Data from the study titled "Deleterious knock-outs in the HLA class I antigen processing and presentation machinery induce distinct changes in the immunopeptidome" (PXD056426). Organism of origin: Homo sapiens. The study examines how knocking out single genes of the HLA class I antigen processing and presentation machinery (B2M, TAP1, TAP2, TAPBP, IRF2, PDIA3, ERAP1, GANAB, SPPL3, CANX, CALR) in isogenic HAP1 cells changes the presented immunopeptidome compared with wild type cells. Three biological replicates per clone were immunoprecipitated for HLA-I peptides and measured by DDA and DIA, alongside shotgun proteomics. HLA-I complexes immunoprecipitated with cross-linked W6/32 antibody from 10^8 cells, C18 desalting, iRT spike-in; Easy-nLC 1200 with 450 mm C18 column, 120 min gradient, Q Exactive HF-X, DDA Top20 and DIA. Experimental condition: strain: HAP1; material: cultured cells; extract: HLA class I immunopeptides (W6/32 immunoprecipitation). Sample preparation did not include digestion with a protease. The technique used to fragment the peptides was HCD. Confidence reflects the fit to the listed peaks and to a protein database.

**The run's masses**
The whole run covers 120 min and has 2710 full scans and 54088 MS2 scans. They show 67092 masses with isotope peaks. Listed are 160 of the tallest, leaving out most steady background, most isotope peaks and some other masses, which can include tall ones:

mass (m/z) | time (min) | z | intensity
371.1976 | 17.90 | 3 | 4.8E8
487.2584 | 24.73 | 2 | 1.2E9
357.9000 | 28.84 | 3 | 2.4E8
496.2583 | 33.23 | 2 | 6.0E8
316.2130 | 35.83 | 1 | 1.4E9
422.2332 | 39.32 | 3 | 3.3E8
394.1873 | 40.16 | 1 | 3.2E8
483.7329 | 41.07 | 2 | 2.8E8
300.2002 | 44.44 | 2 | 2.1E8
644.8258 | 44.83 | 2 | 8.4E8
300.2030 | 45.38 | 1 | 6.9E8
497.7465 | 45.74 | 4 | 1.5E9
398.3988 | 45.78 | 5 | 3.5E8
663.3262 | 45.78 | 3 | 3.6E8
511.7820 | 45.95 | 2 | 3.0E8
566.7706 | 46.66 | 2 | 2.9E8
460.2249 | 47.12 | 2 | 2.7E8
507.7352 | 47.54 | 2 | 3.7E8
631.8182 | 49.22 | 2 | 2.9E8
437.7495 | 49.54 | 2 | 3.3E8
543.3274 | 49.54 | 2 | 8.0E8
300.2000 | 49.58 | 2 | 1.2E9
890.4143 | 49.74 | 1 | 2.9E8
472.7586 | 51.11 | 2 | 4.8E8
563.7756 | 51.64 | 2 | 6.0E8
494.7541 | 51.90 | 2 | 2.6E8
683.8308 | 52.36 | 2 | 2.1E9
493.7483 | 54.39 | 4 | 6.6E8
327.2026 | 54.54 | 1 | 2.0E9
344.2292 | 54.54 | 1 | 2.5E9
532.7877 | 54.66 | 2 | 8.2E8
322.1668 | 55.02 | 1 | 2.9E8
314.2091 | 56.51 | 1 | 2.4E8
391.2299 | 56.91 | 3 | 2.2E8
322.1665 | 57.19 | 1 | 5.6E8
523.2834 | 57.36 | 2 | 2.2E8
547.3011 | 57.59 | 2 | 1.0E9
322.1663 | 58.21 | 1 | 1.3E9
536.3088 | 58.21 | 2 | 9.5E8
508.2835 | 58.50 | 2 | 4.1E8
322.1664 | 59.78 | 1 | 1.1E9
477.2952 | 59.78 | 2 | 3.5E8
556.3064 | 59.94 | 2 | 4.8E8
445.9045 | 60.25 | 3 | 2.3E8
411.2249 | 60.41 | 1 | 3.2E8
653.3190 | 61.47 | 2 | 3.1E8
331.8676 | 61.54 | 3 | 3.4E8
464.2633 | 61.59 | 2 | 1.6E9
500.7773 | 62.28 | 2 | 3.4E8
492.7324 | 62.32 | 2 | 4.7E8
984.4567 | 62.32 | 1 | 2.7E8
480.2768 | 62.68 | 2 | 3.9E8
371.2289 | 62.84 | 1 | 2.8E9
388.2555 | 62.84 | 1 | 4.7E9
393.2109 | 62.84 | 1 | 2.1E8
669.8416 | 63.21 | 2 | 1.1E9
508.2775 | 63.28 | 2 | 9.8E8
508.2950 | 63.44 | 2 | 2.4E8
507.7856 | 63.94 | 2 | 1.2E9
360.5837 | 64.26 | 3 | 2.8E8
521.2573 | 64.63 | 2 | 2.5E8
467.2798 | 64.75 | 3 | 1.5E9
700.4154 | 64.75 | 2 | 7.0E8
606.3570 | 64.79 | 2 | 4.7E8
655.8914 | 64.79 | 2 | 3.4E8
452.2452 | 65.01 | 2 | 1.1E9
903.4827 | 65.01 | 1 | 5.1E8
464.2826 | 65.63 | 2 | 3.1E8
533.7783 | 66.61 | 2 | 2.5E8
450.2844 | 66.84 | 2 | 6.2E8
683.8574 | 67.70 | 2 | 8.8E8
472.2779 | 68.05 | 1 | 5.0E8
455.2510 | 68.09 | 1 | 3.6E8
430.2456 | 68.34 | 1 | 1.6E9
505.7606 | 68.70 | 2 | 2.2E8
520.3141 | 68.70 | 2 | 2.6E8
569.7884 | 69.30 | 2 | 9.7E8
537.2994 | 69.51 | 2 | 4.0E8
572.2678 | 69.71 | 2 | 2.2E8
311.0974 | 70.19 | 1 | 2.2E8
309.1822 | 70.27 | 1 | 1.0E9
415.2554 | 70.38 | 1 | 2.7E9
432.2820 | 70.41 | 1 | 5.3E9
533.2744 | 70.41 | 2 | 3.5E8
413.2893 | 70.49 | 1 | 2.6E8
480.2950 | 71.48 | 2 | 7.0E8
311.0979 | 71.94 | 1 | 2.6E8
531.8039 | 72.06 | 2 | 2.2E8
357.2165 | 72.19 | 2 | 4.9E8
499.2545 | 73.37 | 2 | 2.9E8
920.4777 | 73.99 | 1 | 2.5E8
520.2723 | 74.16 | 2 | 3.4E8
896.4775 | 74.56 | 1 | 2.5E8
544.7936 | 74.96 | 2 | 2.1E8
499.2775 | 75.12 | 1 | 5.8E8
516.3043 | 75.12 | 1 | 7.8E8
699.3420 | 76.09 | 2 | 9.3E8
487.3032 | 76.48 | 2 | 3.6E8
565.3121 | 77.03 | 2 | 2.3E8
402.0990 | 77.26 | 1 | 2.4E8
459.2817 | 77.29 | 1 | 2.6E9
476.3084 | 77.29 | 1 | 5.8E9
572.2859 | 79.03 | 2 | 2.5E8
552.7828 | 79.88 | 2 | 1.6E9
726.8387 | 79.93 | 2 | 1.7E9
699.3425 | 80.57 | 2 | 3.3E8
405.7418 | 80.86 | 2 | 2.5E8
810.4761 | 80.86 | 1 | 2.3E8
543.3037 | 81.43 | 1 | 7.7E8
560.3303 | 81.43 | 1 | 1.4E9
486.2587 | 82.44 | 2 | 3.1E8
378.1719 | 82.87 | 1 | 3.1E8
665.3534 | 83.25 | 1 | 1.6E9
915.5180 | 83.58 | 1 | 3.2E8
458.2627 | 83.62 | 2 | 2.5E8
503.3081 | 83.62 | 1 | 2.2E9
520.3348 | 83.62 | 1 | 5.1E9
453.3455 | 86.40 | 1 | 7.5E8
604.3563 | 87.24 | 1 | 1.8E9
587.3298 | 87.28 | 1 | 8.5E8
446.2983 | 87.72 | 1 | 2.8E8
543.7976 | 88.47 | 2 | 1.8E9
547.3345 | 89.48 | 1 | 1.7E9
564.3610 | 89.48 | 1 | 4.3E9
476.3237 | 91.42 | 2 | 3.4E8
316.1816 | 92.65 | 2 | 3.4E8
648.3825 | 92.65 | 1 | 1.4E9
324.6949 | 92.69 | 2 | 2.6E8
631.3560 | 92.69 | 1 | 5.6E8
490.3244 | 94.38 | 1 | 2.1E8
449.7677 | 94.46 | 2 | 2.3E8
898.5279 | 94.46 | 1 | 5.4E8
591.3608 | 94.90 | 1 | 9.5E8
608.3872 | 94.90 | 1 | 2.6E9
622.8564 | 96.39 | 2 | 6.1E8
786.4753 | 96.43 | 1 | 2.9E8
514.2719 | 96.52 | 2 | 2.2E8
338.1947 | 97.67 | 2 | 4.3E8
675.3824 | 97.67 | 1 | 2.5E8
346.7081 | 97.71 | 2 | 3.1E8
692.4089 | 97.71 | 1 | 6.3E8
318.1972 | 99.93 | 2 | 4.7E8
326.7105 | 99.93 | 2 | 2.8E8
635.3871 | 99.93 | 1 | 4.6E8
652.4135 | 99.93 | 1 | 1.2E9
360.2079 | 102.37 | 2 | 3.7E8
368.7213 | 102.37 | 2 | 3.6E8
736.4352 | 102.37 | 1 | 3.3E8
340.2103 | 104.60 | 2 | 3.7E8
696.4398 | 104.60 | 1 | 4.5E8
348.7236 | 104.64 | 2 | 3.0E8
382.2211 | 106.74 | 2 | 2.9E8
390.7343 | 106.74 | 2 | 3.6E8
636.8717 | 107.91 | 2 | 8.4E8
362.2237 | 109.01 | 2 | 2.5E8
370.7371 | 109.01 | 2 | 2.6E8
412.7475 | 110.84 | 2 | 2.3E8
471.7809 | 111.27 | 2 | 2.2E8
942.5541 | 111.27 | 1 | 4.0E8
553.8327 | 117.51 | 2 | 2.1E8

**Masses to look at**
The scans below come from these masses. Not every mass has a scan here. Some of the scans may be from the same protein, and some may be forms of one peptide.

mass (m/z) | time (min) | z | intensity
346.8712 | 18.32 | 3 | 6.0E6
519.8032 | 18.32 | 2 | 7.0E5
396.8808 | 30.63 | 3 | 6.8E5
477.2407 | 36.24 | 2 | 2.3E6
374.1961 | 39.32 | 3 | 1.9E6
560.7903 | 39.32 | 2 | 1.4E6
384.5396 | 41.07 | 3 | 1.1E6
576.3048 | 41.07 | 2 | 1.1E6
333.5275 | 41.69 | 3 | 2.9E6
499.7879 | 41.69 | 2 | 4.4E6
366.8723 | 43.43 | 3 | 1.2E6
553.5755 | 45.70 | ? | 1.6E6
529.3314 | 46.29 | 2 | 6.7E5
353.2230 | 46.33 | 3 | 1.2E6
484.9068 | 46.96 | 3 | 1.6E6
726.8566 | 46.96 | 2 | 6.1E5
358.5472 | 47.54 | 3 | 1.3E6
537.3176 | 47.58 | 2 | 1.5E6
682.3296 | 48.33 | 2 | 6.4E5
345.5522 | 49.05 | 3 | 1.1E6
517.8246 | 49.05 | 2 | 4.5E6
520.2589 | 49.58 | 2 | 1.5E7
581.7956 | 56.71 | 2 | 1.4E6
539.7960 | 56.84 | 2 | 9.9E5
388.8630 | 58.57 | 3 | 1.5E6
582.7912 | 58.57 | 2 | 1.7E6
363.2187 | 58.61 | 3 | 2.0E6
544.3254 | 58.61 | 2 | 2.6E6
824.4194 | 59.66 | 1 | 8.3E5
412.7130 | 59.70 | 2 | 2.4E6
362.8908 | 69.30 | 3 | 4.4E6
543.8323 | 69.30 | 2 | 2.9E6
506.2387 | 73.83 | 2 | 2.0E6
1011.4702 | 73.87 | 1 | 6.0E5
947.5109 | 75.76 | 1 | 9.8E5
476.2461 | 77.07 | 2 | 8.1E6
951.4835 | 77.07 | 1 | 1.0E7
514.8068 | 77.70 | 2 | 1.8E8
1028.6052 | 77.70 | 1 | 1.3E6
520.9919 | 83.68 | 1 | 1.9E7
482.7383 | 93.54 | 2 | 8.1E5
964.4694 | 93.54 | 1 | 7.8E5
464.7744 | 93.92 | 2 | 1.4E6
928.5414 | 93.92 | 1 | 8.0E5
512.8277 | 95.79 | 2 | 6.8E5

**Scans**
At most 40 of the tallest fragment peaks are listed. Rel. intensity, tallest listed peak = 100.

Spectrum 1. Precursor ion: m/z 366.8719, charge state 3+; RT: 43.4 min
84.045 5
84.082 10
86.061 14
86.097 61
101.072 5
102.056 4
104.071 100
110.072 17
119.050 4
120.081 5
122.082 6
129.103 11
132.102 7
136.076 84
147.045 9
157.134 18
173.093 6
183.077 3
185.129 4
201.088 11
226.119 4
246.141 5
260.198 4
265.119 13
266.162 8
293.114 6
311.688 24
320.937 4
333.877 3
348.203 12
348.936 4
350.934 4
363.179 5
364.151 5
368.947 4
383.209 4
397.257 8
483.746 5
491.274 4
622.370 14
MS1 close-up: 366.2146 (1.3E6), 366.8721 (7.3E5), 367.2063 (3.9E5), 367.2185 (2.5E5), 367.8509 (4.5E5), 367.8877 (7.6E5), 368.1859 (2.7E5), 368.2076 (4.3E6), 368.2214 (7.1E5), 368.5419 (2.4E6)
Assignment: YEALPQHKL
How sure: 0.99
Protein: DNA (cytosine-5)-methyltransferase 1 (DNMT1, P26358)
Assigned peaks:
mz,ion
84.045,immonium E-H2O
84.082,immonium K-NH3
86.097,immonium L/I
101.072,immonium Q
102.056,immonium E
110.072,immonium H
132.102,y_1
136.076,immonium Y
157.134,internal AL-CO
173.093,internal EA-CO
183.077,internal EA-H2O
185.129,internal AL
201.088,internal EA
226.119,internal PQ
260.198,y_2
265.119,a_2
266.162,internal HK
293.114,b_2
311.688,y_5++
363.179,internal PQH
364.151,b_3
397.257,y_3
491.274,internal PQHK
622.370,y_5

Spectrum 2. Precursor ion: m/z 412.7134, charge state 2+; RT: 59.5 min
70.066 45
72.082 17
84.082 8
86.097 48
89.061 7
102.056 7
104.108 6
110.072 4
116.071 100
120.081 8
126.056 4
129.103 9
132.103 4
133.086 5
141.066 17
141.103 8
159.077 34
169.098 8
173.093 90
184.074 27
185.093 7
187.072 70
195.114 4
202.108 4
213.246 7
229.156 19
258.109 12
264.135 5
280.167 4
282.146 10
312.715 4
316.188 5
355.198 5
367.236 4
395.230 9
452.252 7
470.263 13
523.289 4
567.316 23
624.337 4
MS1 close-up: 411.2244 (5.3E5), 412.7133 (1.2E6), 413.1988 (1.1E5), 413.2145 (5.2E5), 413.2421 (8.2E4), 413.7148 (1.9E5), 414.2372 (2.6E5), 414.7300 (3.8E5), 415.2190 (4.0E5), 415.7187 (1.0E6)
Assignment: GEAPPSLGP
How sure: 0.99
Protein: Polyamine deacetylase HDAC10 (HDAC10, Q969S8)
Assigned peaks:
mz,ion
70.066,immonium P
86.097,immonium L/I
102.056,immonium E
116.071,y_1
141.103,internal AP-CO
159.077,a_2
169.098,internal AP
173.093,y_2
185.093,internal PS
187.072,b_2
195.114,internal PP
258.109,b_3
264.135,internal PPS-H2O
282.146,internal PPS
355.198,y_4-H2O
395.230,internal PPSL
452.252,y_5-H2O
470.263,y_5
567.316,y_6

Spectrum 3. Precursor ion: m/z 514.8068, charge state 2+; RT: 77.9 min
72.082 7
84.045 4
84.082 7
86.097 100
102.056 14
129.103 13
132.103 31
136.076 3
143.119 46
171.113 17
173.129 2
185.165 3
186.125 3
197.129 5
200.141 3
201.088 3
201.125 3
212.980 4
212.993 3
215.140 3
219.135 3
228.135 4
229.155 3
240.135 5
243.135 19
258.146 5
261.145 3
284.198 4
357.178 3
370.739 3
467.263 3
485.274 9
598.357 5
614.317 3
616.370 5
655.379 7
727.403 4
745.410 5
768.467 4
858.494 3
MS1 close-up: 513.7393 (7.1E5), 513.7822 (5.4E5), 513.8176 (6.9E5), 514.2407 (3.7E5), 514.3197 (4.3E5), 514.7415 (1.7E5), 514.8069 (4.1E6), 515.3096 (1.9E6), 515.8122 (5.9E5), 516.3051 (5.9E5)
Assignment: GLIEKNIEL
How sure: 0.90
Runners-up: AVLELKNEL (0.05)
More than one peptide fits the precursor and some of the fragments.
Protein: DNA (cytosine-5)-methyltransferase 1 (DNMT1, P26358)
Assigned peaks (best match):
mz,ion
84.045,immonium E-H2O
84.082,immonium K-NH3
86.097,immonium L/I
102.056,immonium E
132.103,y_1
143.119,a_2
171.113,b_2
200.141,internal NI-CO
228.135,internal NI
240.135,internal EK-H2O
243.135,y_2-H2O
258.146,internal EK
261.145,y_2
284.198,b_3
357.178,internal NIE
485.274,internal IEKN
598.357,y_5-H2O
616.370,y_5
655.379,b_6
727.403,y_6-H2O
745.410,y_6
768.467,b_7
858.494,y_7

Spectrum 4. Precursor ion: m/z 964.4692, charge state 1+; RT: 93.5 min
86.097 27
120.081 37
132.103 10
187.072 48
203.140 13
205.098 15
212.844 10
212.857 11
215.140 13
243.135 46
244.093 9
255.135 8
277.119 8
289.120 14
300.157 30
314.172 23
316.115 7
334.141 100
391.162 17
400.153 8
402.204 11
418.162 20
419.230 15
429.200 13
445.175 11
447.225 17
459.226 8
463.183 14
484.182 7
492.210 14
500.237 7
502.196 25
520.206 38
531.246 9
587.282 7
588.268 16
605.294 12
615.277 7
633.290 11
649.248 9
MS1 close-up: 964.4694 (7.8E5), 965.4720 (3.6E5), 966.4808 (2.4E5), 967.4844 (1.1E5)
Assignment: GEFGEIEAI
How sure: 0.99
Protein: Heterogeneous nuclear ribonucleoprotein A/B (HNRNPAB, Q99729)
Assigned peaks:
mz,ion
86.097,immonium L/I
120.081,immonium F
132.103,y_1
187.072,b_2
203.140,y_2
205.098,internal FG
215.140,internal EI-CO
243.135,internal EI
277.119,internal EF
300.157,internal GEI
314.172,y_3-H2O
334.141,b_3
391.162,b_4
429.200,internal GEIE
447.225,internal FGEI
463.183,internal EFGE
492.210,a_5
502.196,b_5-H2O
520.206,b_5
605.294,a_6
615.277,b_6-H2O
633.290,b_6

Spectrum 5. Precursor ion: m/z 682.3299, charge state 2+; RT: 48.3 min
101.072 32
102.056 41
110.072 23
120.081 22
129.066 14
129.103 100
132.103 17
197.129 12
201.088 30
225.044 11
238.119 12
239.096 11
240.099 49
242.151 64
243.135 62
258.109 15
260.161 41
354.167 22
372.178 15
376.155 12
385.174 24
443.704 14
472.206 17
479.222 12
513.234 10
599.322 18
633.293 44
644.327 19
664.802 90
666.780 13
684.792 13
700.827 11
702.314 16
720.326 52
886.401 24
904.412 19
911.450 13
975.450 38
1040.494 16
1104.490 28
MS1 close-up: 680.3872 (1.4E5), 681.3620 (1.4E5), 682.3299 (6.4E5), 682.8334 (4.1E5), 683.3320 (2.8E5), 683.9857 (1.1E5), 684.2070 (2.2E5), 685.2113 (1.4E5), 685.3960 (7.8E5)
Assignment: KEM(+15.99)EVSPSAEQL
How sure: 0.99
Protein: Huntingtin (HTT, P42858)
Assigned peaks:
mz,ion
101.072,immonium Q
102.056,immonium E
132.103,y_1
242.151,y_2-H2O
243.135,y_2-NH3
260.161,y_2
372.178,y_3-NH3
376.155,internal M(+15.99)EV
385.174,internal PSAE
443.704,b_8-H2O++
479.222,b_9-H2O++
513.234,internal PSAEQ
633.293,b_5
644.327,y_6
702.314,b_6-H2O
720.326,b_6
886.401,b_8-H2O
904.412,b_8
911.450,b_9-CH4SO
975.450,b_9
1040.494,b_10-CH4SO
1104.490,b_10

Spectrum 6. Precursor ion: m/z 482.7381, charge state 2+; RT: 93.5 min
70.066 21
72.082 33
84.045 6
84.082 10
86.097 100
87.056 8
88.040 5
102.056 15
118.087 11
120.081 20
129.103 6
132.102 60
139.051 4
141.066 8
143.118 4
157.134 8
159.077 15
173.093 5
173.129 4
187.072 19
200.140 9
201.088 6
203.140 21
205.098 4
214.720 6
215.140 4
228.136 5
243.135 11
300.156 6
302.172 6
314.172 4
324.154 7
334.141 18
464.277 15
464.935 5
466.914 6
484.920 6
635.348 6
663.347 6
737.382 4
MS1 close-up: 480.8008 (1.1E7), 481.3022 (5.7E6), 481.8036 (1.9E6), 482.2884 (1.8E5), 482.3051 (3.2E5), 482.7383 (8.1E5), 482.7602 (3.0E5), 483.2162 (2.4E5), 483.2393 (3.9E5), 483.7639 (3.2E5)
The same neutral mass as scan 4, at another charge and at about the same time. Shared peaks include scan 4's b_2, b_3, y_1 and y_2.
Assignment: GEFGEIEAI
How sure: 0.90
Protein: Heterogeneous nuclear ribonucleoprotein A/B (HNRNPAB, Q99729)
Assigned peaks:
mz,ion
84.045,immonium E-H2O
86.097,immonium L/I
102.056,immonium E
120.081,immonium F
132.102,y_1
159.077,a_2
173.093,internal EA-CO
187.072,b_2
201.088,internal EA
203.140,y_2
205.098,internal FG
215.140,internal EI-CO
243.135,internal EI
300.156,internal GEI
314.172,y_3-H2O
334.141,b_3

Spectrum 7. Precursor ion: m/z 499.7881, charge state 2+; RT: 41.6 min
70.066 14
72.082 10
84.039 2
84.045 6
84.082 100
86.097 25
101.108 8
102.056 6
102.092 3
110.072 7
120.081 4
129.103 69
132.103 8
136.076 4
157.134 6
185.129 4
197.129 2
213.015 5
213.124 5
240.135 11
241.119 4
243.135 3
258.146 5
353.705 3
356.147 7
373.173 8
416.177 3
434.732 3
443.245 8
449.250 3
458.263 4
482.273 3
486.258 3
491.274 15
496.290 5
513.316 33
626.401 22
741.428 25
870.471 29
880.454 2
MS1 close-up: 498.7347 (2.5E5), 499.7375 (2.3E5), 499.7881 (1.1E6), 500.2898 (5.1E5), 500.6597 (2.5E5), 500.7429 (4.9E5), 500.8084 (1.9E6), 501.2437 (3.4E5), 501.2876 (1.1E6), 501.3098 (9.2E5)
Assignment: KEDIPRQL
How sure: 0.99
Protein: Translocating chain-associated membrane protein 1 (TRAM1, Q15629)
Assigned peaks:
mz,ion
70.066,immonium P
84.045,immonium E-H2O
84.082,immonium K-NH3
86.097,immonium L/I
101.108,a_1
102.056,immonium E
132.103,y_1
240.135,b_2-H2O
241.119,b_2-NH3
243.135,y_2-NH3
258.146,b_2
356.147,b_3-NH3
373.173,b_3
458.263,a_4
482.273,internal DIPR
486.258,b_4
491.274,p-NH3++
496.290,y_4-NH3
513.316,y_4
626.401,y_5
741.428,y_6
870.471,y_7

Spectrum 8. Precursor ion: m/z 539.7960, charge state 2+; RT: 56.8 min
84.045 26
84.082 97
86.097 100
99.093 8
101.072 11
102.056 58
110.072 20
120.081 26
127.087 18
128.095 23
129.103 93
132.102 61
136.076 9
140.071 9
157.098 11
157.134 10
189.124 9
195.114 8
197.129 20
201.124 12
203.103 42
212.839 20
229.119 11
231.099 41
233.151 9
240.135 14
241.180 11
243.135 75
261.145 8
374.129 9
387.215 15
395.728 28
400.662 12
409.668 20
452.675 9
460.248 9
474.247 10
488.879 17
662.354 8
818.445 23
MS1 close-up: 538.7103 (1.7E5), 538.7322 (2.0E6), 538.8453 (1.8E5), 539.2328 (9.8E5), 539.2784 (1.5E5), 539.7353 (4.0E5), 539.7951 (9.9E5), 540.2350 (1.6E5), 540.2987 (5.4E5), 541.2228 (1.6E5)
Assignment: KEKFEGVEL
How sure: 0.90
Protein: Ubiquitin carboxyl-terminal hydrolase 14 (USP14, P54578)
Assigned peaks:
mz,ion
84.045,immonium E-H2O
84.082,immonium K-NH3
86.097,immonium L/I
102.056,immonium E
120.081,immonium F
132.102,y_1
240.135,b_2-H2O
243.135,y_2-H2O
261.145,y_2
474.247,b_8++
662.354,b_5
818.445,b_7

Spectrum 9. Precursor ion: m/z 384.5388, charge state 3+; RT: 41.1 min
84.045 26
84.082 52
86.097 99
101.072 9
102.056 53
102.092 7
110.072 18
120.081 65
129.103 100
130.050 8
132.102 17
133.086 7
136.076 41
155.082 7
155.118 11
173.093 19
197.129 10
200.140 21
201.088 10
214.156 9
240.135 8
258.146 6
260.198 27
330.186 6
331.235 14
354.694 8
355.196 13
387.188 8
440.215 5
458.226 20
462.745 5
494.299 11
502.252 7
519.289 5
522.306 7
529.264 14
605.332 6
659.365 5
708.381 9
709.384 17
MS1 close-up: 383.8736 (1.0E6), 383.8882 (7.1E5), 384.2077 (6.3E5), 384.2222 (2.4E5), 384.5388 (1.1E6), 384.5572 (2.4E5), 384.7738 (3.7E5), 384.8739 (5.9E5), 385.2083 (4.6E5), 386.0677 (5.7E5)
Assignment: KEEAAEYAKL
How sure: 0.99
Protein: Small ribosomal subunit protein eS6 (RPS6, P62753)
Assigned peaks:
mz,ion
84.045,immonium E-H2O
84.082,immonium K-NH3
86.097,immonium L/I
102.056,immonium E
132.102,y_1
136.076,immonium Y
240.135,b_2-H2O
258.146,b_2
260.198,y_2
331.235,y_3
387.188,b_3
440.215,b_4-H2O
458.226,b_4
494.299,y_4
529.264,b_5
605.332,y_5-H2O

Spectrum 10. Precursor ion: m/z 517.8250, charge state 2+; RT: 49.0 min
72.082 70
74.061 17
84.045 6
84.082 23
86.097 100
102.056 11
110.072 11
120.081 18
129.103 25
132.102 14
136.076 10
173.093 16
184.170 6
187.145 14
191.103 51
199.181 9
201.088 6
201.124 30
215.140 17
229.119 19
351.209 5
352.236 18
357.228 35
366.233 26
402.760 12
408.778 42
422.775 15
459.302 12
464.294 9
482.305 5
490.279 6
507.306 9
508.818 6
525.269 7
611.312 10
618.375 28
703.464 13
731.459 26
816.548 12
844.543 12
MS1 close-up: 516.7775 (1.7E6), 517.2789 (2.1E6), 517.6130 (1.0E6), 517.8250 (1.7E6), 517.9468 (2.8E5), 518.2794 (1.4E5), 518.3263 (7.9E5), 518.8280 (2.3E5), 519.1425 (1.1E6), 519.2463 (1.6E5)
Assignment: RLYGKIITA
How sure: 0.99
Protein: KIF-binding protein (KIFBP, Q96EK5)
Assigned peaks:
mz,ion
74.061,immonium T
84.082,immonium K-NH3
86.097,immonium L/I
136.076,immonium Y
173.093,y_2-H2O
187.145,internal IT-CO
191.103,y_2
215.140,internal IT
357.228,b_6-H2O++
366.233,b_6++
422.775,b_7++
464.294,b_8-H2O++
490.279,b_4
508.818,p-H2O++
618.375,b_5
703.464,a_6
731.459,b_6
816.548,a_7
844.543,b_7

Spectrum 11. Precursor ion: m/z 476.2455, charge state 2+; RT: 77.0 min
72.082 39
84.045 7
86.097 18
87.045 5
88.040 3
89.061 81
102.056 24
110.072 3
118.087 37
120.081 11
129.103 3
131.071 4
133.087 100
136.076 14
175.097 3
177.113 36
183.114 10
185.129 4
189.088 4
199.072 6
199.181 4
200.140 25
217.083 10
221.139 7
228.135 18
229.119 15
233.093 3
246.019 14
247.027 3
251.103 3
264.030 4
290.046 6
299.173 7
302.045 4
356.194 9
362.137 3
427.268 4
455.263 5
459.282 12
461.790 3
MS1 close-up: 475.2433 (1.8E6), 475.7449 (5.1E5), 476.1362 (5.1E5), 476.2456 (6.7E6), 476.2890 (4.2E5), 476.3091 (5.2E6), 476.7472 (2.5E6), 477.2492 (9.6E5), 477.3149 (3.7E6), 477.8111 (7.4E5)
Assignment: NLAGVYSEV
How sure: 0.99
Protein: Developmentally-regulated GTP-binding protein 1 (DRG1, Q9Y295)
Assigned peaks:
mz,ion
72.082,immonium V
84.045,immonium E-H2O
86.097,immonium L/I
102.056,immonium E
118.087,y_1
136.076,immonium Y
200.140,a_2
228.135,b_2
229.119,y_2-H2O
299.173,b_3
356.194,b_4
427.268,a_5
455.263,b_5

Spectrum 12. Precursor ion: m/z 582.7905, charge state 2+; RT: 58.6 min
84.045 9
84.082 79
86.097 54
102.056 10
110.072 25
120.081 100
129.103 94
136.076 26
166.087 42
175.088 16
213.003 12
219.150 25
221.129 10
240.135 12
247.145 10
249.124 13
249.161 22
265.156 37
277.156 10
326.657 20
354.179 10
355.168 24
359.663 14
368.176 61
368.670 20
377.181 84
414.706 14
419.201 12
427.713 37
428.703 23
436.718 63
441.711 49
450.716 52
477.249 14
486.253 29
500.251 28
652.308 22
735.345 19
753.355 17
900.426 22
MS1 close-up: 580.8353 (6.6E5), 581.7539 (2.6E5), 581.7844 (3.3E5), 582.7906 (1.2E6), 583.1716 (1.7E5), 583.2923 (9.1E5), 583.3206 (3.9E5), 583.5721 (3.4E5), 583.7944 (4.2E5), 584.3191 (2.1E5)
Assignment: KEQEHTFVF
How sure: 0.99
Protein: Band 4.1-like protein 5 (EPB41L5, Q9HCM4)
Assigned peaks:
mz,ion
84.045,immonium E-H2O
84.082,immonium K-NH3
102.056,immonium E
110.072,immonium H
120.081,immonium F
166.087,y_1
240.135,b_2-H2O
247.145,y_2-H2O
249.124,b_4-H2O++
265.156,y_2
326.657,b_5++
368.176,b_6-H2O++
368.670,b_6-NH3++
377.181,b_6++
441.711,b_7-H2O++
450.716,b_7++
500.251,b_8++
652.308,b_5
735.345,b_6-H2O
753.355,b_6
900.426,b_7

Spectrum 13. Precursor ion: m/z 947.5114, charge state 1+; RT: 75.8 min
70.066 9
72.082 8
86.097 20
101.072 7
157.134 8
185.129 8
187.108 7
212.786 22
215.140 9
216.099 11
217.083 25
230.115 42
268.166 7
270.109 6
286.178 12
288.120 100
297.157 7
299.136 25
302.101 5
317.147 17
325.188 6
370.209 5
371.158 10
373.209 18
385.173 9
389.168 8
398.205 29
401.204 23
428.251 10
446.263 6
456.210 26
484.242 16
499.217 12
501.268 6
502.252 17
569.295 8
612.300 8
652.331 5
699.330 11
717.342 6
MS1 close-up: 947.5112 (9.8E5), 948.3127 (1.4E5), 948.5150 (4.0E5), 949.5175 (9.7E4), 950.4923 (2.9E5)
Assignment: SEAITQSVL
How sure: 0.99
Protein: Nucleolar pre-ribosomal-associated protein 1 (URB1, O60287)
Assigned peaks:
mz,ion
72.082,immonium V
86.097,immonium L/I
101.072,immonium Q
157.134,internal AI-CO
185.129,internal AI
187.108,internal SV
215.140,internal IT
216.099,internal QS
217.083,b_2
230.115,internal TQ
268.166,internal AIT-H2O
286.178,internal AIT
288.120,b_3
299.136,internal TQS-H2O
317.147,internal TQS
373.209,a_4
401.204,b_4
428.251,y_4-H2O
446.263,y_4
484.242,b_5-H2O
502.252,b_5
612.300,b_6-H2O
699.330,b_7-H2O
717.342,b_7

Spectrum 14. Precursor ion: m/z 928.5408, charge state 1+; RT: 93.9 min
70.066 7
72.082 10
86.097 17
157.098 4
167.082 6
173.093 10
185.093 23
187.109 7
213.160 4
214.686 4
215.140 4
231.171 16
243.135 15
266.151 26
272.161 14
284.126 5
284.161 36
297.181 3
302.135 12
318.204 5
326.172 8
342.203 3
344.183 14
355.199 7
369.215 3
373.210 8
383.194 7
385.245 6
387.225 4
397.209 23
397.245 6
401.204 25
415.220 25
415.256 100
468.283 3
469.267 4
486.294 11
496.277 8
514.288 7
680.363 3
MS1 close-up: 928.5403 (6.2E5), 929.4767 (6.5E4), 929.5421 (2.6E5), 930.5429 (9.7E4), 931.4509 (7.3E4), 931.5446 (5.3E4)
Assignment: IETAVPSVL
How sure: 0.99
Protein: Exportin-6 (XPO6, Q96QU8)
Assigned peaks:
mz,ion
70.066,immonium P
72.082,immonium V
86.097,immonium L/I
157.098,internal PS-CO
167.082,internal PS-H2O
173.093,internal TA
185.093,internal PS
187.109,internal SV
213.160,y_2-H2O
215.140,a_2
231.171,y_2
243.135,b_2
266.151,internal VPS-H2O
272.161,internal TAV
284.126,internal ETA-H2O
284.161,internal VPS
302.135,internal ETA
318.204,y_3
344.183,b_3
355.199,internal AVPS
369.215,internal TAVP
387.225,a_4
397.209,b_4-H2O
397.245,y_4-H2O
401.204,internal ETAV
415.220,b_4
415.256,y_4
486.294,a_5
496.277,b_5-H2O
514.288,b_5
680.363,b_7-H2O

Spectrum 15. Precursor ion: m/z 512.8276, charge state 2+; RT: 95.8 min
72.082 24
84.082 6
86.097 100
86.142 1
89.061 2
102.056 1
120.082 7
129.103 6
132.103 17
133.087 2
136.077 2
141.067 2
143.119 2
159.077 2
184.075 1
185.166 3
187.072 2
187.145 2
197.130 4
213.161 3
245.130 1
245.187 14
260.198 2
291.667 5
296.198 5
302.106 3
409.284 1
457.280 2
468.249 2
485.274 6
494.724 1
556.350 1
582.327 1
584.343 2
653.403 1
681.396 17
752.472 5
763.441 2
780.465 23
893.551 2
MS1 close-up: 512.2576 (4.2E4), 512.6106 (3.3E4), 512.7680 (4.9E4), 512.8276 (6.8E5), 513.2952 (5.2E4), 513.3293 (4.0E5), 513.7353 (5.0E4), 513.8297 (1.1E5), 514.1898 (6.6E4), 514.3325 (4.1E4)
Assignment: KENLPVVIL
How sure: 0.99
Protein: UDP-glucose:glycoprotein glucosyltransferase 2 (UGGT2, Q9NYU1)
Assigned peaks:
mz,ion
72.082,immonium V
84.082,immonium K-NH3
86.097,immonium L/I
102.056,immonium E
132.103,y_1
185.166,internal VI-CO
197.130,internal PV
213.161,internal VI
245.187,y_2
291.667,b_5++
296.198,internal PVV
409.284,internal LPVV
457.280,a_4
468.249,b_4-NH3
485.274,b_4
582.327,b_5
653.403,a_6
681.396,b_6
752.472,a_7
763.441,b_7-NH3
780.465,b_7
893.551,b_8

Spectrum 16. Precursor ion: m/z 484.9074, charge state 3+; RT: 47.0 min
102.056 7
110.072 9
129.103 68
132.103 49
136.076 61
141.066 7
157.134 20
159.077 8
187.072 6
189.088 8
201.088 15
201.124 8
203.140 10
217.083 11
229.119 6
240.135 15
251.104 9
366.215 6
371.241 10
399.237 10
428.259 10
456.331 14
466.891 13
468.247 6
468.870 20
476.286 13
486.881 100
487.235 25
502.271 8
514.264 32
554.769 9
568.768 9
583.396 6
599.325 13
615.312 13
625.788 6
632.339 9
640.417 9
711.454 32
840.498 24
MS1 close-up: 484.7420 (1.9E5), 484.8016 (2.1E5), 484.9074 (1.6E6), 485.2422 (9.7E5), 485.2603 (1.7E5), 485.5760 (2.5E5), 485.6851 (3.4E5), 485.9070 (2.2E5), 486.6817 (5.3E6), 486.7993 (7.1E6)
Assignment: REIDTKDDYNAL
How sure: 0.99
Protein: Interleukin-17 receptor B (IL17RB, Q9NRM6)
Assigned peaks:
mz,ion
102.056,immonium E
132.103,y_1
136.076,immonium Y
203.140,y_2
371.241,a_3
399.237,b_3
487.235,b_8++
514.264,b_4
568.768,b_9++
615.312,b_5
625.788,b_10++
Likely also present: KEAGPVVRL, 2+, precursor 484.80. Ions: y_5 583.396, y_6 640.417, y_7 711.454, y_8 840.498

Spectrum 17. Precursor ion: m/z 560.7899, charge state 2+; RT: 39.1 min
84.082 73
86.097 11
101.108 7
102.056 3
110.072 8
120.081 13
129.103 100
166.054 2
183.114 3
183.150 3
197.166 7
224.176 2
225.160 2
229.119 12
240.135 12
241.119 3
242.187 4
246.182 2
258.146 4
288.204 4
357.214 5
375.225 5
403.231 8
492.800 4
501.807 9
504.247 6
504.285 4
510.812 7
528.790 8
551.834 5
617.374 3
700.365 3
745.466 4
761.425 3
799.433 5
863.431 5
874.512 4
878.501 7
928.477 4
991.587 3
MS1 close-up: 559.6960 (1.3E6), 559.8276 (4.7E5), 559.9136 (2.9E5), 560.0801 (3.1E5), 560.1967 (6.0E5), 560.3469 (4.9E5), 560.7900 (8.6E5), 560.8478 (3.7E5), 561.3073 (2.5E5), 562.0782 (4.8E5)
Assignment: KEVM(+15.99)VDDRL
How sure: 0.98
Protein: Ras-related protein Rab-7a (RAB7A, P51149)
Assigned peaks:
mz,ion
84.082,immonium K-NH3
86.097,immonium L/I
101.108,a_1
102.056,immonium E
240.135,b_2-H2O
241.119,b_2-NH3
258.146,b_2
288.204,y_2
357.214,b_3
403.231,y_3
504.247,b_4
528.790,p-CH4SO++
700.365,y_6-CH4SO
799.433,y_7-CH4SO
863.431,y_7
928.477,y_8-CH4SO
Likely also present: KLFEKVKEV, 2+, precursor 560.35. Ions: b_2 242.187, y_3 375.225, b_6 745.466, y_7 878.501, y_8 991.587

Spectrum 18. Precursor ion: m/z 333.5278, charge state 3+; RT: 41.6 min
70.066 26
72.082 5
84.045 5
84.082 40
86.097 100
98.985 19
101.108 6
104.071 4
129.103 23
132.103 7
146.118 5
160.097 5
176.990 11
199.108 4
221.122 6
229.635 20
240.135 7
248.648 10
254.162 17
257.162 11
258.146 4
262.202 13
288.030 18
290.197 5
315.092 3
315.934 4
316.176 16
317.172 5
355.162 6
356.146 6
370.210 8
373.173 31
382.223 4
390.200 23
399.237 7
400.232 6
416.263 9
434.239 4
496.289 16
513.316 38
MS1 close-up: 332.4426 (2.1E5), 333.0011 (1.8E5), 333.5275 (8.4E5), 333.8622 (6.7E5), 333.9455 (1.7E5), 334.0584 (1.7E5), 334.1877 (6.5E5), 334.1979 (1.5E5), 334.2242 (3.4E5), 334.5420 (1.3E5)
The same neutral mass as scan 7, at another charge and at about the same time. Shared peaks include scan 7's b_2, b_3, y_1 and y_4.
Assignment: KEDIPRQL
How sure: 0.99
Protein: Translocating chain-associated membrane protein 1 (TRAM1, Q15629)
Assigned peaks:
mz,ion
70.066,immonium P
84.045,immonium E-H2O
84.082,immonium K-NH3
86.097,immonium L/I
101.108,a_1
132.103,y_1
240.135,b_2-H2O
248.648,y_4-NH3++
254.162,internal PR
257.162,y_4++
258.146,b_2
355.162,b_3-H2O
356.146,b_3-NH3
370.210,b_6++
373.173,b_3
382.223,internal PRQ
399.237,y_3-NH3
416.263,y_3
434.239,b_7++
496.289,y_4-NH3
513.316,y_4

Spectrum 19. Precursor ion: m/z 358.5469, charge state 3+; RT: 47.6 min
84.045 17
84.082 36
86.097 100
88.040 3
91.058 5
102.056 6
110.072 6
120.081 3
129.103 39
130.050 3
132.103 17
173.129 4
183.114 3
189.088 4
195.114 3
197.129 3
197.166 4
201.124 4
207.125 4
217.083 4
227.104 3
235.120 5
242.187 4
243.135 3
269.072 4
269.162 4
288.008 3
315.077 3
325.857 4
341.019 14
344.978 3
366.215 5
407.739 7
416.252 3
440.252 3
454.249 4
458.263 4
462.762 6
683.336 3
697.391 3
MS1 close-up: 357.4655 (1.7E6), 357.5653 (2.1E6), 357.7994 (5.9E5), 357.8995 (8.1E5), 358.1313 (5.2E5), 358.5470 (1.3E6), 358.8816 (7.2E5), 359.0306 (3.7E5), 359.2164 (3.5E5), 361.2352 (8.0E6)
Assignment: ELKSLKDQL
How sure: 0.45
Runners-up: KLSEKIDQL (0.30)
More than one peptide fits the precursor and some of the fragments.
Assigned peaks (best match):
mz,ion
84.045,immonium E-H2O
84.082,immonium K-NH3
86.097,immonium L/I
88.040,immonium D
102.056,a_1
132.103,y_1
173.129,internal SL-CO
183.114,internal SL-H2O
201.124,internal SL
242.187,internal LK
243.135,b_2
407.739,b_7++
416.252,y_7++
440.252,b_4-H2O
458.263,b_4
462.762,b_8-H2O++

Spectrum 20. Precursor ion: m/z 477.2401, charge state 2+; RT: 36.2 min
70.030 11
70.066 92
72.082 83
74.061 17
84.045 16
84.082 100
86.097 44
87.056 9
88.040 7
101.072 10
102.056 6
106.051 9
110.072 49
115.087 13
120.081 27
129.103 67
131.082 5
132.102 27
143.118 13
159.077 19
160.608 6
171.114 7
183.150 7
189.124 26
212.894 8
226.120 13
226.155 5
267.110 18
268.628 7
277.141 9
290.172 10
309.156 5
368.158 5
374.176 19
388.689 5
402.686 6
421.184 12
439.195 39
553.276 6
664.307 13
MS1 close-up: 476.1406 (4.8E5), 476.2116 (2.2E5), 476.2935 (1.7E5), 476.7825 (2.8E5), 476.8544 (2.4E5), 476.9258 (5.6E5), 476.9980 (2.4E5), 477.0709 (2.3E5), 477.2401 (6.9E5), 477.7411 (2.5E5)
Assignment: HETAPQTGL
How sure: 0.99
Protein: Transport and Golgi organization protein 6 homolog (TANGO6, Q9C0B7)
Assigned peaks:
mz,ion
70.066,immonium P
74.061,immonium T
84.045,immonium E-H2O
86.097,immonium L/I
101.072,immonium Q
102.056,immonium E
110.072,immonium H
131.082,internal TG-CO
132.102,y_1
159.077,internal TG
171.114,y_2-H2O
189.124,y_2
226.120,internal PQ
267.110,b_2
268.628,b_5++
290.172,y_3
368.158,b_3
374.176,b_7-H2O++
402.686,b_8-H2O++
421.184,b_4-H2O
439.195,b_4
664.307,b_6

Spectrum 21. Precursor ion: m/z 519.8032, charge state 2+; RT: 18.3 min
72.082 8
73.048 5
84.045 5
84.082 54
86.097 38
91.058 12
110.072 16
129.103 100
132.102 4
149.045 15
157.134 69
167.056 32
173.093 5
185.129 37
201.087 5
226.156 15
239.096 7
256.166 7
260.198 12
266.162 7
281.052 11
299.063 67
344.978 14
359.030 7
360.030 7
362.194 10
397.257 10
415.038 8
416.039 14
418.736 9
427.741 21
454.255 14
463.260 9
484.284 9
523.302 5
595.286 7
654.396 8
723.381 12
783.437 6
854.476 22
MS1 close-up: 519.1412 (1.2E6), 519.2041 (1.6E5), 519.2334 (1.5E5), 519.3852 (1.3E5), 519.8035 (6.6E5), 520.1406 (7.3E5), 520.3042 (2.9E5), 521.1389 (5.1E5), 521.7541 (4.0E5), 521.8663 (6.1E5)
Assignment: ALAEKEHKL
How sure: 0.99
Protein: Regulation of nuclear pre-mRNA domain-containing protein 1A (RPRD1A, Q96P16)
Assigned peaks:
mz,ion
84.045,immonium E-H2O
84.082,immonium K-NH3
86.097,immonium L/I
110.072,immonium H
132.102,y_1
157.134,a_2
185.129,b_2
256.166,b_3
260.198,y_2
397.257,y_3
418.736,y_7-H2O++
427.741,y_7++
454.255,b_8++
484.284,y_8++
523.302,internal KEHK
654.396,y_5
783.437,y_6
854.476,y_7

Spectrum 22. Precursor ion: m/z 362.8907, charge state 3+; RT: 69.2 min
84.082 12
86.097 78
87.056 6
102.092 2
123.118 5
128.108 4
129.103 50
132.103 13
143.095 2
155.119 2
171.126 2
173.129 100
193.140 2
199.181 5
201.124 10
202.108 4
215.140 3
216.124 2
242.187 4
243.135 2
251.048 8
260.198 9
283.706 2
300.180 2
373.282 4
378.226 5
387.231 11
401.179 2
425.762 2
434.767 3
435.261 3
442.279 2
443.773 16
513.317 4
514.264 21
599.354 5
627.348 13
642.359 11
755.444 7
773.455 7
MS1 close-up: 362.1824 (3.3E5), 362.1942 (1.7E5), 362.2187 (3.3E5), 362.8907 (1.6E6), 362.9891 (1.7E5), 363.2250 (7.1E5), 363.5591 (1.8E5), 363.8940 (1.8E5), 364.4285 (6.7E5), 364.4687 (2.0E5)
Assignment: SLIERDLKL
How sure: 0.99
Protein: Nucleolar pre-ribosomal-associated protein 1 (URB1, O60287)
Assigned peaks:
mz,ion
84.082,immonium K-NH3
86.097,immonium L/I
132.103,y_1
173.129,a_2
201.124,b_2
215.140,internal IE-CO
242.187,y_2-H2O
243.135,internal IE
260.198,y_2
300.180,b_5++
373.282,y_3
378.226,y_6-H2O++
387.231,y_6++
401.179,internal ERD
434.767,y_7-H2O++
435.261,y_7-NH3++
443.773,y_7++
513.317,internal RDLK
514.264,internal IERD
599.354,b_5
755.444,y_6-H2O
773.455,y_6

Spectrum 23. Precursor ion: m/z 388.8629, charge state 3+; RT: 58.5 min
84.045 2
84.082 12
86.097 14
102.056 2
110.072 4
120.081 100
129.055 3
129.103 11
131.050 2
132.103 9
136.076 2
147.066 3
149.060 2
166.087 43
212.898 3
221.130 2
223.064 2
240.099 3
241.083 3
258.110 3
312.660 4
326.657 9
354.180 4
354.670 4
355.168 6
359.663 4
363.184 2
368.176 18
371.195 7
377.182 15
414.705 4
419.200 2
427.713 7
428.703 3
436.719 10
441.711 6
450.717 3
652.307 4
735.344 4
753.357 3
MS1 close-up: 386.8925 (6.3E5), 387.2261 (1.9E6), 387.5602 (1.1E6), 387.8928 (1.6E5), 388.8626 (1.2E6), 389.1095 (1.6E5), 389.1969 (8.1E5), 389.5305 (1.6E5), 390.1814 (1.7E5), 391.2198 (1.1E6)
Same neutral mass as scan 12, at another charge and at about the same time. Recurring here: that scan's b_5, b_5++, b_6, b_6++, b_7++ and y_1.
Assignment: KEQEHTFVF
How sure: 0.99
Protein: Band 4.1-like protein 5 (EPB41L5, Q9HCM4)
Assigned peaks:
mz,ion
84.045,immonium E-H2O
84.082,immonium K-NH3
102.056,immonium E
110.072,immonium H
120.081,immonium F
166.087,y_1
240.099,internal EQ-H2O
258.110,internal EQ
326.657,b_5++
368.176,b_6-H2O++
377.182,b_6++
441.711,b_7-H2O++
450.717,b_7++
652.307,b_5
735.344,b_6-H2O
753.357,b_6

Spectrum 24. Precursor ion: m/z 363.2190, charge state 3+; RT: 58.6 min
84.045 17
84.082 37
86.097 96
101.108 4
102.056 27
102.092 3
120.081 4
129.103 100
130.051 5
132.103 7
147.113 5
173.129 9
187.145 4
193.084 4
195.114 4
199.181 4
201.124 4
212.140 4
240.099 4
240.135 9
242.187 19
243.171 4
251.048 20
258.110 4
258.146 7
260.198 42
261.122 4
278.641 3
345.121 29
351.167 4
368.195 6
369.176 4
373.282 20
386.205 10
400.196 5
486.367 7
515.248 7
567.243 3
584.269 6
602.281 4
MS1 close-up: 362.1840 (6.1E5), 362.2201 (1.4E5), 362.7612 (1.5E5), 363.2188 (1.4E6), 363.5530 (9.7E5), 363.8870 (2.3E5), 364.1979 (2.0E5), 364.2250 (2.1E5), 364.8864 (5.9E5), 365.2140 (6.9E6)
Assignment: KEQESLIKL
How sure: 0.98
Protein: Intermembrane lipid transfer protein VPS13D (VPS13D, Q5THJ4)
Assigned peaks:
mz,ion
84.045,immonium E-H2O
84.082,immonium K-NH3
86.097,immonium L/I
101.108,a_1
102.056,immonium E
132.103,y_1
173.129,internal SL-CO
187.145,y_3++
201.124,internal SL
240.099,internal EQ-H2O
240.135,b_2-H2O
242.187,y_2-H2O
243.171,y_2-NH3
258.110,internal EQ
258.146,b_2
260.198,y_2
368.195,b_3-H2O
369.176,b_3-NH3
373.282,y_3
386.205,b_3
486.367,y_4
515.248,b_4
584.269,b_5-H2O
602.281,b_5

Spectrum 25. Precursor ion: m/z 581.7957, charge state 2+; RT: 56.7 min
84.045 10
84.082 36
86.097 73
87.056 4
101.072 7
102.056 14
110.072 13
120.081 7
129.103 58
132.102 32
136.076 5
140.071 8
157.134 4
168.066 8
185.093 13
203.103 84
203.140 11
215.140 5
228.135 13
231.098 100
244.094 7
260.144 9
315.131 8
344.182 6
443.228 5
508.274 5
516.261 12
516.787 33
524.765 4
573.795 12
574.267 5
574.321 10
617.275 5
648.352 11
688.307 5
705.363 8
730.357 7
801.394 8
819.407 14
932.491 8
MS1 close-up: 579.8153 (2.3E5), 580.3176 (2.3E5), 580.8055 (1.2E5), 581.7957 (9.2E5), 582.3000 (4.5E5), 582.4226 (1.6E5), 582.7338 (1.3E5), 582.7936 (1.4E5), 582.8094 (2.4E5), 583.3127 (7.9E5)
Assignment: TEINMKNEAL
How sure: 0.99
Protein: Leucine-rich repeat-containing protein 49 (LRRC49, Q8IUZ0)
Assigned peaks:
mz,ion
84.045,immonium E-H2O
84.082,immonium K-NH3
86.097,immonium L/I
87.056,immonium N
102.056,immonium E
132.102,y_1
203.103,a_2
203.140,y_2
228.135,internal IN
231.098,b_2
244.094,internal NE
260.144,internal MK
315.131,internal NEA
344.182,b_3
443.228,internal KNEA
574.321,y_5
705.363,y_6
801.394,y_7-H2O
819.407,y_7
932.491,y_8

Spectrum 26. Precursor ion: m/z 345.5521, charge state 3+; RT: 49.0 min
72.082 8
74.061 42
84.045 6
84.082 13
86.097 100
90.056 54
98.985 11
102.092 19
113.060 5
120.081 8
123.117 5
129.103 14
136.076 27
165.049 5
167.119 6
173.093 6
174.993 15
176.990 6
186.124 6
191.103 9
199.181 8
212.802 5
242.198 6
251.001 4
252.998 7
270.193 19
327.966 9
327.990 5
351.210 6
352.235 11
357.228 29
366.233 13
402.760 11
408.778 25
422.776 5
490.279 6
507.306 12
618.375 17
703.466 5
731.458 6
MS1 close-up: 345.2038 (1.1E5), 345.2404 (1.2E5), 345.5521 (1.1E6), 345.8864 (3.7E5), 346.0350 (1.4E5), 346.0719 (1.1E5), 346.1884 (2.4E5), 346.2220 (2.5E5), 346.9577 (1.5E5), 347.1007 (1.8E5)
Same neutral mass as scan 10, at another charge and at about the same time. Shared peaks include that scan's b_4, b_5, b_6, b_6++, b_7++ and y_2.
Assignment: RLYGKIITA
How sure: 0.99
Protein: KIF-binding protein (KIFBP, Q96EK5)
Assigned peaks:
mz,ion
74.061,immonium T
84.082,immonium K-NH3
86.097,immonium L/I
90.056,y_1
136.076,immonium Y
173.093,y_2-H2O
186.124,internal GK
191.103,y_2
242.198,a_2
270.193,b_2
357.228,b_6-H2O++
366.233,b_6++
422.776,b_7++
490.279,b_4
618.375,b_5
703.466,a_6
731.458,b_6

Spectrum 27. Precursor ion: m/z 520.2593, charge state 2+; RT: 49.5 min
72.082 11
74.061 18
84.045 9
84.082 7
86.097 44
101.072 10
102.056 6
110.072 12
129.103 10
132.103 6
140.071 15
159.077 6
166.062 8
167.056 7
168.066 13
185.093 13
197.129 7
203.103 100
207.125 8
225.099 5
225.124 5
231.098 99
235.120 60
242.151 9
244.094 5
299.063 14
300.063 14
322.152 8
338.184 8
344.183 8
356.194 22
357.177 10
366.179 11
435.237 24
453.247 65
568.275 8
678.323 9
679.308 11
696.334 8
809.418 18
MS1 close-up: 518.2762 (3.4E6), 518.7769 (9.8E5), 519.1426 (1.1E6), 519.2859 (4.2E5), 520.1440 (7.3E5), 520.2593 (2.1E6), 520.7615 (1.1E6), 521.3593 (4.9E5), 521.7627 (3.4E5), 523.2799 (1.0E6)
Assignment: TELQDPHSL
How sure: 0.99
Protein: Synaptonemal complex protein 2-like (SYCP2L, Q5T4T6)
Assigned peaks:
mz,ion
74.061,a_1
84.045,immonium E-H2O
86.097,immonium L/I
101.072,immonium Q
102.056,immonium E
110.072,immonium H
132.103,y_1
203.103,a_2
207.125,internal PH-CO
225.099,internal HS
231.098,b_2
235.120,internal PH
242.151,internal LQ
244.094,internal QD
322.152,internal PHS
338.184,y_3-H2O
344.183,b_3
356.194,y_3
357.177,internal LQD
435.237,y_4-H2O
453.247,y_4
568.275,y_5
678.323,y_6-H2O
679.308,y_6-NH3
696.334,y_6
809.418,y_7

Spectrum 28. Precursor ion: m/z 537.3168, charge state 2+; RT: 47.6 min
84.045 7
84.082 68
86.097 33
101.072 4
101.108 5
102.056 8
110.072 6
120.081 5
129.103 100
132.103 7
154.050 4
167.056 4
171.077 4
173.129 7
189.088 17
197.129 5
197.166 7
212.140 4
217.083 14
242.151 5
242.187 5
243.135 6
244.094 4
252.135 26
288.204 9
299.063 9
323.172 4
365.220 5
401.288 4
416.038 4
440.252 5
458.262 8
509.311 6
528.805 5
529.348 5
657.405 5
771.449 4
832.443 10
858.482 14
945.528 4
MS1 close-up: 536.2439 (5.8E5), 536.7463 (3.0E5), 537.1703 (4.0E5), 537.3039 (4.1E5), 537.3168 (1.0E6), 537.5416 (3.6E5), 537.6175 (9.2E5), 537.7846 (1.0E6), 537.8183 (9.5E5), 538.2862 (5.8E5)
Assignment: KLSEKIDQL
How sure: 0.95
Runners-up: KISEAGKDLL (0.05)
More than one peptide fits the precursor and some of the fragments.
Protein: E3 ubiquitin-protein ligase TRAF7 (TRAF7, Q6Q0C0)
Assigned peaks (best match):
mz,ion
84.045,immonium E-H2O
84.082,immonium K-NH3
86.097,immonium L/I
101.072,immonium Q
101.108,a_1
102.056,immonium E
132.103,y_1
242.151,y_2-H2O
242.187,b_2
243.135,y_2-NH3
440.252,b_4-H2O
458.262,b_4
528.805,p-NH3++
832.443,y_7
945.528,y_8
Likely also present: SESNQQIRL, 2+, precursor 537.78. Ions: b_2 217.083, y_2 288.204, y_3 401.288, y_4 529.348, y_5 657.405, y_6 771.449, y_7 858.482

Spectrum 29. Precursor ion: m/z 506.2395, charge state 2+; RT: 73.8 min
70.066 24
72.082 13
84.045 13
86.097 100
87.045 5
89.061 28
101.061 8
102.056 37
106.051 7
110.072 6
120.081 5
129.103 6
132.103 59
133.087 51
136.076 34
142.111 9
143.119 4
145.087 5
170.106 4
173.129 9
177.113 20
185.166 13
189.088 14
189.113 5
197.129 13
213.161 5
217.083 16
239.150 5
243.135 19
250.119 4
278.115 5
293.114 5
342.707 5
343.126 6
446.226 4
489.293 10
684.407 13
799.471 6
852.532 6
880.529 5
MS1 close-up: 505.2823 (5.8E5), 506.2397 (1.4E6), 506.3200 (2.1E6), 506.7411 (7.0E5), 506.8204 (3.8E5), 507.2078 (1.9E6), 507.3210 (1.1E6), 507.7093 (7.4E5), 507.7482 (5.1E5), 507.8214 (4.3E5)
Assignment: SESGINYEI
How sure: 0.85
Protein: Dolichol-phosphate mannosyltransferase subunit 1 (DPM1, O60762)
Assigned peaks:
mz,ion
84.045,immonium E-H2O
86.097,immonium L/I
102.056,immonium E
132.103,y_1
136.076,immonium Y
189.088,a_2
217.083,b_2
243.135,y_2-H2O
250.119,internal NY-CO
278.115,internal NY
293.114,internal YE
343.126,b_4-H2O

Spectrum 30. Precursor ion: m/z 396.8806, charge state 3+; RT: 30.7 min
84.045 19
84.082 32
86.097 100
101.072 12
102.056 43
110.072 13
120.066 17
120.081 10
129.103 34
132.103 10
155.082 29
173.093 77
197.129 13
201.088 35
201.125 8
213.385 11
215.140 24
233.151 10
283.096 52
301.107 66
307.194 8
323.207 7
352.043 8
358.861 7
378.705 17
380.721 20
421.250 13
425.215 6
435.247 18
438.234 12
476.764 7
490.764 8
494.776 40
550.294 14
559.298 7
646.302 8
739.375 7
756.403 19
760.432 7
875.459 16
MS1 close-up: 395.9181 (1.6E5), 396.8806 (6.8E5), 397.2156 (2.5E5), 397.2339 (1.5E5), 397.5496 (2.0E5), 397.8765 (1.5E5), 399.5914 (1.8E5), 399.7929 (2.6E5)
Assignment: AEIDDRKQLT
How sure: 0.99
Protein: Regulation of nuclear pre-mRNA domain-containing protein 1A (RPRD1A, Q96P16)
Assigned peaks:
mz,ion
84.045,immonium E-H2O
84.082,immonium K-NH3
86.097,immonium L/I
101.072,immonium Q
102.056,y_1-H2O
120.066,y_1
173.093,a_2
201.088,b_2
215.140,y_2-H2O
233.151,y_2
323.207,y_5++
380.721,y_6++
438.234,y_7++
494.776,y_8++
550.294,y_9-H2O++
559.298,y_9++
760.432,y_6
875.459,y_7

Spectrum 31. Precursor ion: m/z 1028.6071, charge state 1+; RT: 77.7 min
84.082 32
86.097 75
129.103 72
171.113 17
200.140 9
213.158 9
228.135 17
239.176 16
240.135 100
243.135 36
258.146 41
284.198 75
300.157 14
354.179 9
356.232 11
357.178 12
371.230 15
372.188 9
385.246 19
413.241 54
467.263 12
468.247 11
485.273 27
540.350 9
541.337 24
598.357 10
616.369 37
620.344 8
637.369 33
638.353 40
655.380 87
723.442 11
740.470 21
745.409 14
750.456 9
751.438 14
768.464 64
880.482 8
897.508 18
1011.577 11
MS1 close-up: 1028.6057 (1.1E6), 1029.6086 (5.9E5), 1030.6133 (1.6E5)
Same neutral mass as scan 3, in a different charge state and at about the same time. Recurring here: that scan's b_2, b_3, b_6, b_7, y_5 and y_6.
Assignment: GLIEKNIEL
How sure: 0.99
Protein: DNA (cytosine-5)-methyltransferase 1 (DNMT1, P26358)
Assigned peaks:
mz,ion
84.082,immonium K-NH3
86.097,immonium L/I
171.113,b_2
200.140,internal NI-CO
228.135,internal NI
240.135,internal EK-H2O
243.135,y_2-H2O
258.146,internal EK
284.198,b_3
354.179,internal EKN-H2O
356.232,internal KNI
357.178,internal NIE
371.230,internal IEK
372.188,internal EKN
385.246,a_4
413.241,b_4
485.273,internal IEKN
541.337,b_5
598.357,y_5-H2O
616.369,y_5
637.369,b_6-H2O
638.353,b_6-NH3
655.380,b_6
740.470,a_7
745.409,y_6
750.456,b_7-H2O
751.438,b_7-NH3
768.464,b_7
880.482,b_8-NH3
897.508,b_8
1011.577,p-NH3

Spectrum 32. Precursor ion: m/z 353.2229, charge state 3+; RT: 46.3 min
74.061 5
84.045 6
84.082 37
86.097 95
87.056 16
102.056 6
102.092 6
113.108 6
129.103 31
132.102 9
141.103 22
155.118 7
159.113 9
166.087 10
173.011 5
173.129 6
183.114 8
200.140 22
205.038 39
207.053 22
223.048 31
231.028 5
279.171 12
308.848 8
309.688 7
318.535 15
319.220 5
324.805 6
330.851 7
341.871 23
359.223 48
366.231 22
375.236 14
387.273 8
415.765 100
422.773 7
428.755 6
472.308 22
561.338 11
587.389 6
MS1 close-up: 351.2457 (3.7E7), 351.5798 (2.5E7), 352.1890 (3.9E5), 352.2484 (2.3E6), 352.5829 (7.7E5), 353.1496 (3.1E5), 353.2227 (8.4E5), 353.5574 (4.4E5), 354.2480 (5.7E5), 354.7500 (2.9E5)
Assignment: NLIRSVRTV
How sure: 0.99
Protein: Immediate early response 3-interacting protein 1 (IER3IP1, Q9Y5U9)
Assigned peaks:
mz,ion
74.061,immonium T
86.097,immonium L/I
87.056,a_1
200.140,a_2
359.223,y_6++
375.236,y_3
415.765,y_7++
472.308,y_8++
561.338,y_5

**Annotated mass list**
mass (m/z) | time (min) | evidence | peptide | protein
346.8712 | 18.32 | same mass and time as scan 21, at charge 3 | ALAEKEHKL | RPRD1A
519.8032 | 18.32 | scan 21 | ALAEKEHKL | RPRD1A
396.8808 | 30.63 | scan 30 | AEIDDRKQLT | RPRD1A
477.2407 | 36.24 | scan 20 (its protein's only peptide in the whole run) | HETAPQTGL | TANGO6 (rests on one peptide)
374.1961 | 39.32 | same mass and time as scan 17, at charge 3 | KEVM(+15.99)VDDRL | RAB7A
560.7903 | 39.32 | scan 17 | KEVM(+15.99)VDDRL | RAB7A
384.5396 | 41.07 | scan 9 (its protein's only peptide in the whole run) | KEEAAEYAKL | RPS6 (rests on one peptide)
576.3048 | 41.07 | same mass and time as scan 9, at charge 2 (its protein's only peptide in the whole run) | KEEAAEYAKL | RPS6 (rests on one peptide)
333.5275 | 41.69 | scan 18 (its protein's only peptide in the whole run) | KEDIPRQL | TRAM1 (rests on one peptide)
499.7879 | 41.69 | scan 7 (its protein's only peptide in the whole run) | KEDIPRQL | TRAM1 (rests on one peptide)
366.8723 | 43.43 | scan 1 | YEALPQHKL | DNMT1
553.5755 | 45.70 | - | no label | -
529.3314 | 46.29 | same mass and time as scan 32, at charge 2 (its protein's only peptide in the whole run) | NLIRSVRTV | IER3IP1 (rests on one peptide)
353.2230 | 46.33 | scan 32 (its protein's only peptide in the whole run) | NLIRSVRTV | IER3IP1 (rests on one peptide)
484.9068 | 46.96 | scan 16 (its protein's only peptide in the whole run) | REIDTKDDYNAL | IL17RB (rests on one peptide)
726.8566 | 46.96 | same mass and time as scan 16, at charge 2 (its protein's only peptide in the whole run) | REIDTKDDYNAL | IL17RB (rests on one peptide)
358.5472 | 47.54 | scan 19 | ELKSLKDQL (only a guess) | -
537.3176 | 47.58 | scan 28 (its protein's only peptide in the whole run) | KLSEKIDQL | TRAF7 (rests on one peptide)
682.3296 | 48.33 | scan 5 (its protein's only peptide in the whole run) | KEM(+15.99)EVSPSAEQL | HTT (rests on one peptide)
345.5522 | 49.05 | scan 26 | RLYGKIITA | KIFBP
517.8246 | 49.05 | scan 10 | RLYGKIITA | KIFBP
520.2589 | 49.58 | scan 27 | TELQDPHSL | SYCP2L
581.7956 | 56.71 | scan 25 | TEINMKNEAL | LRRC49
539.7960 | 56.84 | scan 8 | KEKFEGVEL | USP14
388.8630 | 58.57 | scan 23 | KEQEHTFVF | EPB41L5
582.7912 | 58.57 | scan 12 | KEQEHTFVF | EPB41L5
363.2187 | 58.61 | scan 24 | KEQESLIKL | VPS13D
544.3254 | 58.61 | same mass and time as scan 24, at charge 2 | KEQESLIKL | VPS13D
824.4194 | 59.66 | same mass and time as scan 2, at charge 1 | GEAPPSLGP | HDAC10
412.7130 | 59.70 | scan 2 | GEAPPSLGP | HDAC10
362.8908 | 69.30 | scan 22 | SLIERDLKL | URB1
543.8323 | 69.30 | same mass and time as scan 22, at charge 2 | SLIERDLKL | URB1
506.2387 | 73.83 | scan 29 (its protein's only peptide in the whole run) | SESGINYEI | DPM1 (rests on one peptide)
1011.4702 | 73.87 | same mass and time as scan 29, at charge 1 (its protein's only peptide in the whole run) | SESGINYEI | DPM1 (rests on one peptide)
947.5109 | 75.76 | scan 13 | SEAITQSVL | URB1
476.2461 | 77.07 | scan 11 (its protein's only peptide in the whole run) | NLAGVYSEV | DRG1 (rests on one peptide)
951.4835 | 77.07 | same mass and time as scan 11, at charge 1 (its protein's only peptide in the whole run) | NLAGVYSEV | DRG1 (rests on one peptide)
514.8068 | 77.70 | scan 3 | GLIEKNIEL | DNMT1
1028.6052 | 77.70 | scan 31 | GLIEKNIEL | DNMT1
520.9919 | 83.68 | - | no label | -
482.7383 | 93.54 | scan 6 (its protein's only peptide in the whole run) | GEFGEIEAI | HNRNPAB (rests on one peptide)
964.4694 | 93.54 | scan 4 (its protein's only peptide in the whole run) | GEFGEIEAI | HNRNPAB (rests on one peptide)
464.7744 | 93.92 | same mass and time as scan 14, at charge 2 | IETAVPSVL | XPO6
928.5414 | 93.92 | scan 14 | IETAVPSVL | XPO6
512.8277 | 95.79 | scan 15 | KENLPVVIL | UGGT2

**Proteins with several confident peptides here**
- Scans 1, 3 and 31: 2 peptides of DNA (cytosine-5)-methyltransferase 1 (DNMT1, P26358). These scans cover residues 399-407 and 425-433 of its 1616 residues.
- Scans 13 and 22: 2 peptides of Nucleolar pre-ribosomal-associated protein 1 (URB1, O60287). These scans cover residues 1076-1084 and 1986-1994 of its 2271 residues.
- Scans 21 and 30: 2 peptides of Regulation of nuclear pre-mRNA domain-containing protein 1A (RPRD1A, Q96P16). These scans cover residues 232-241 and 254-262 of its 312 residues.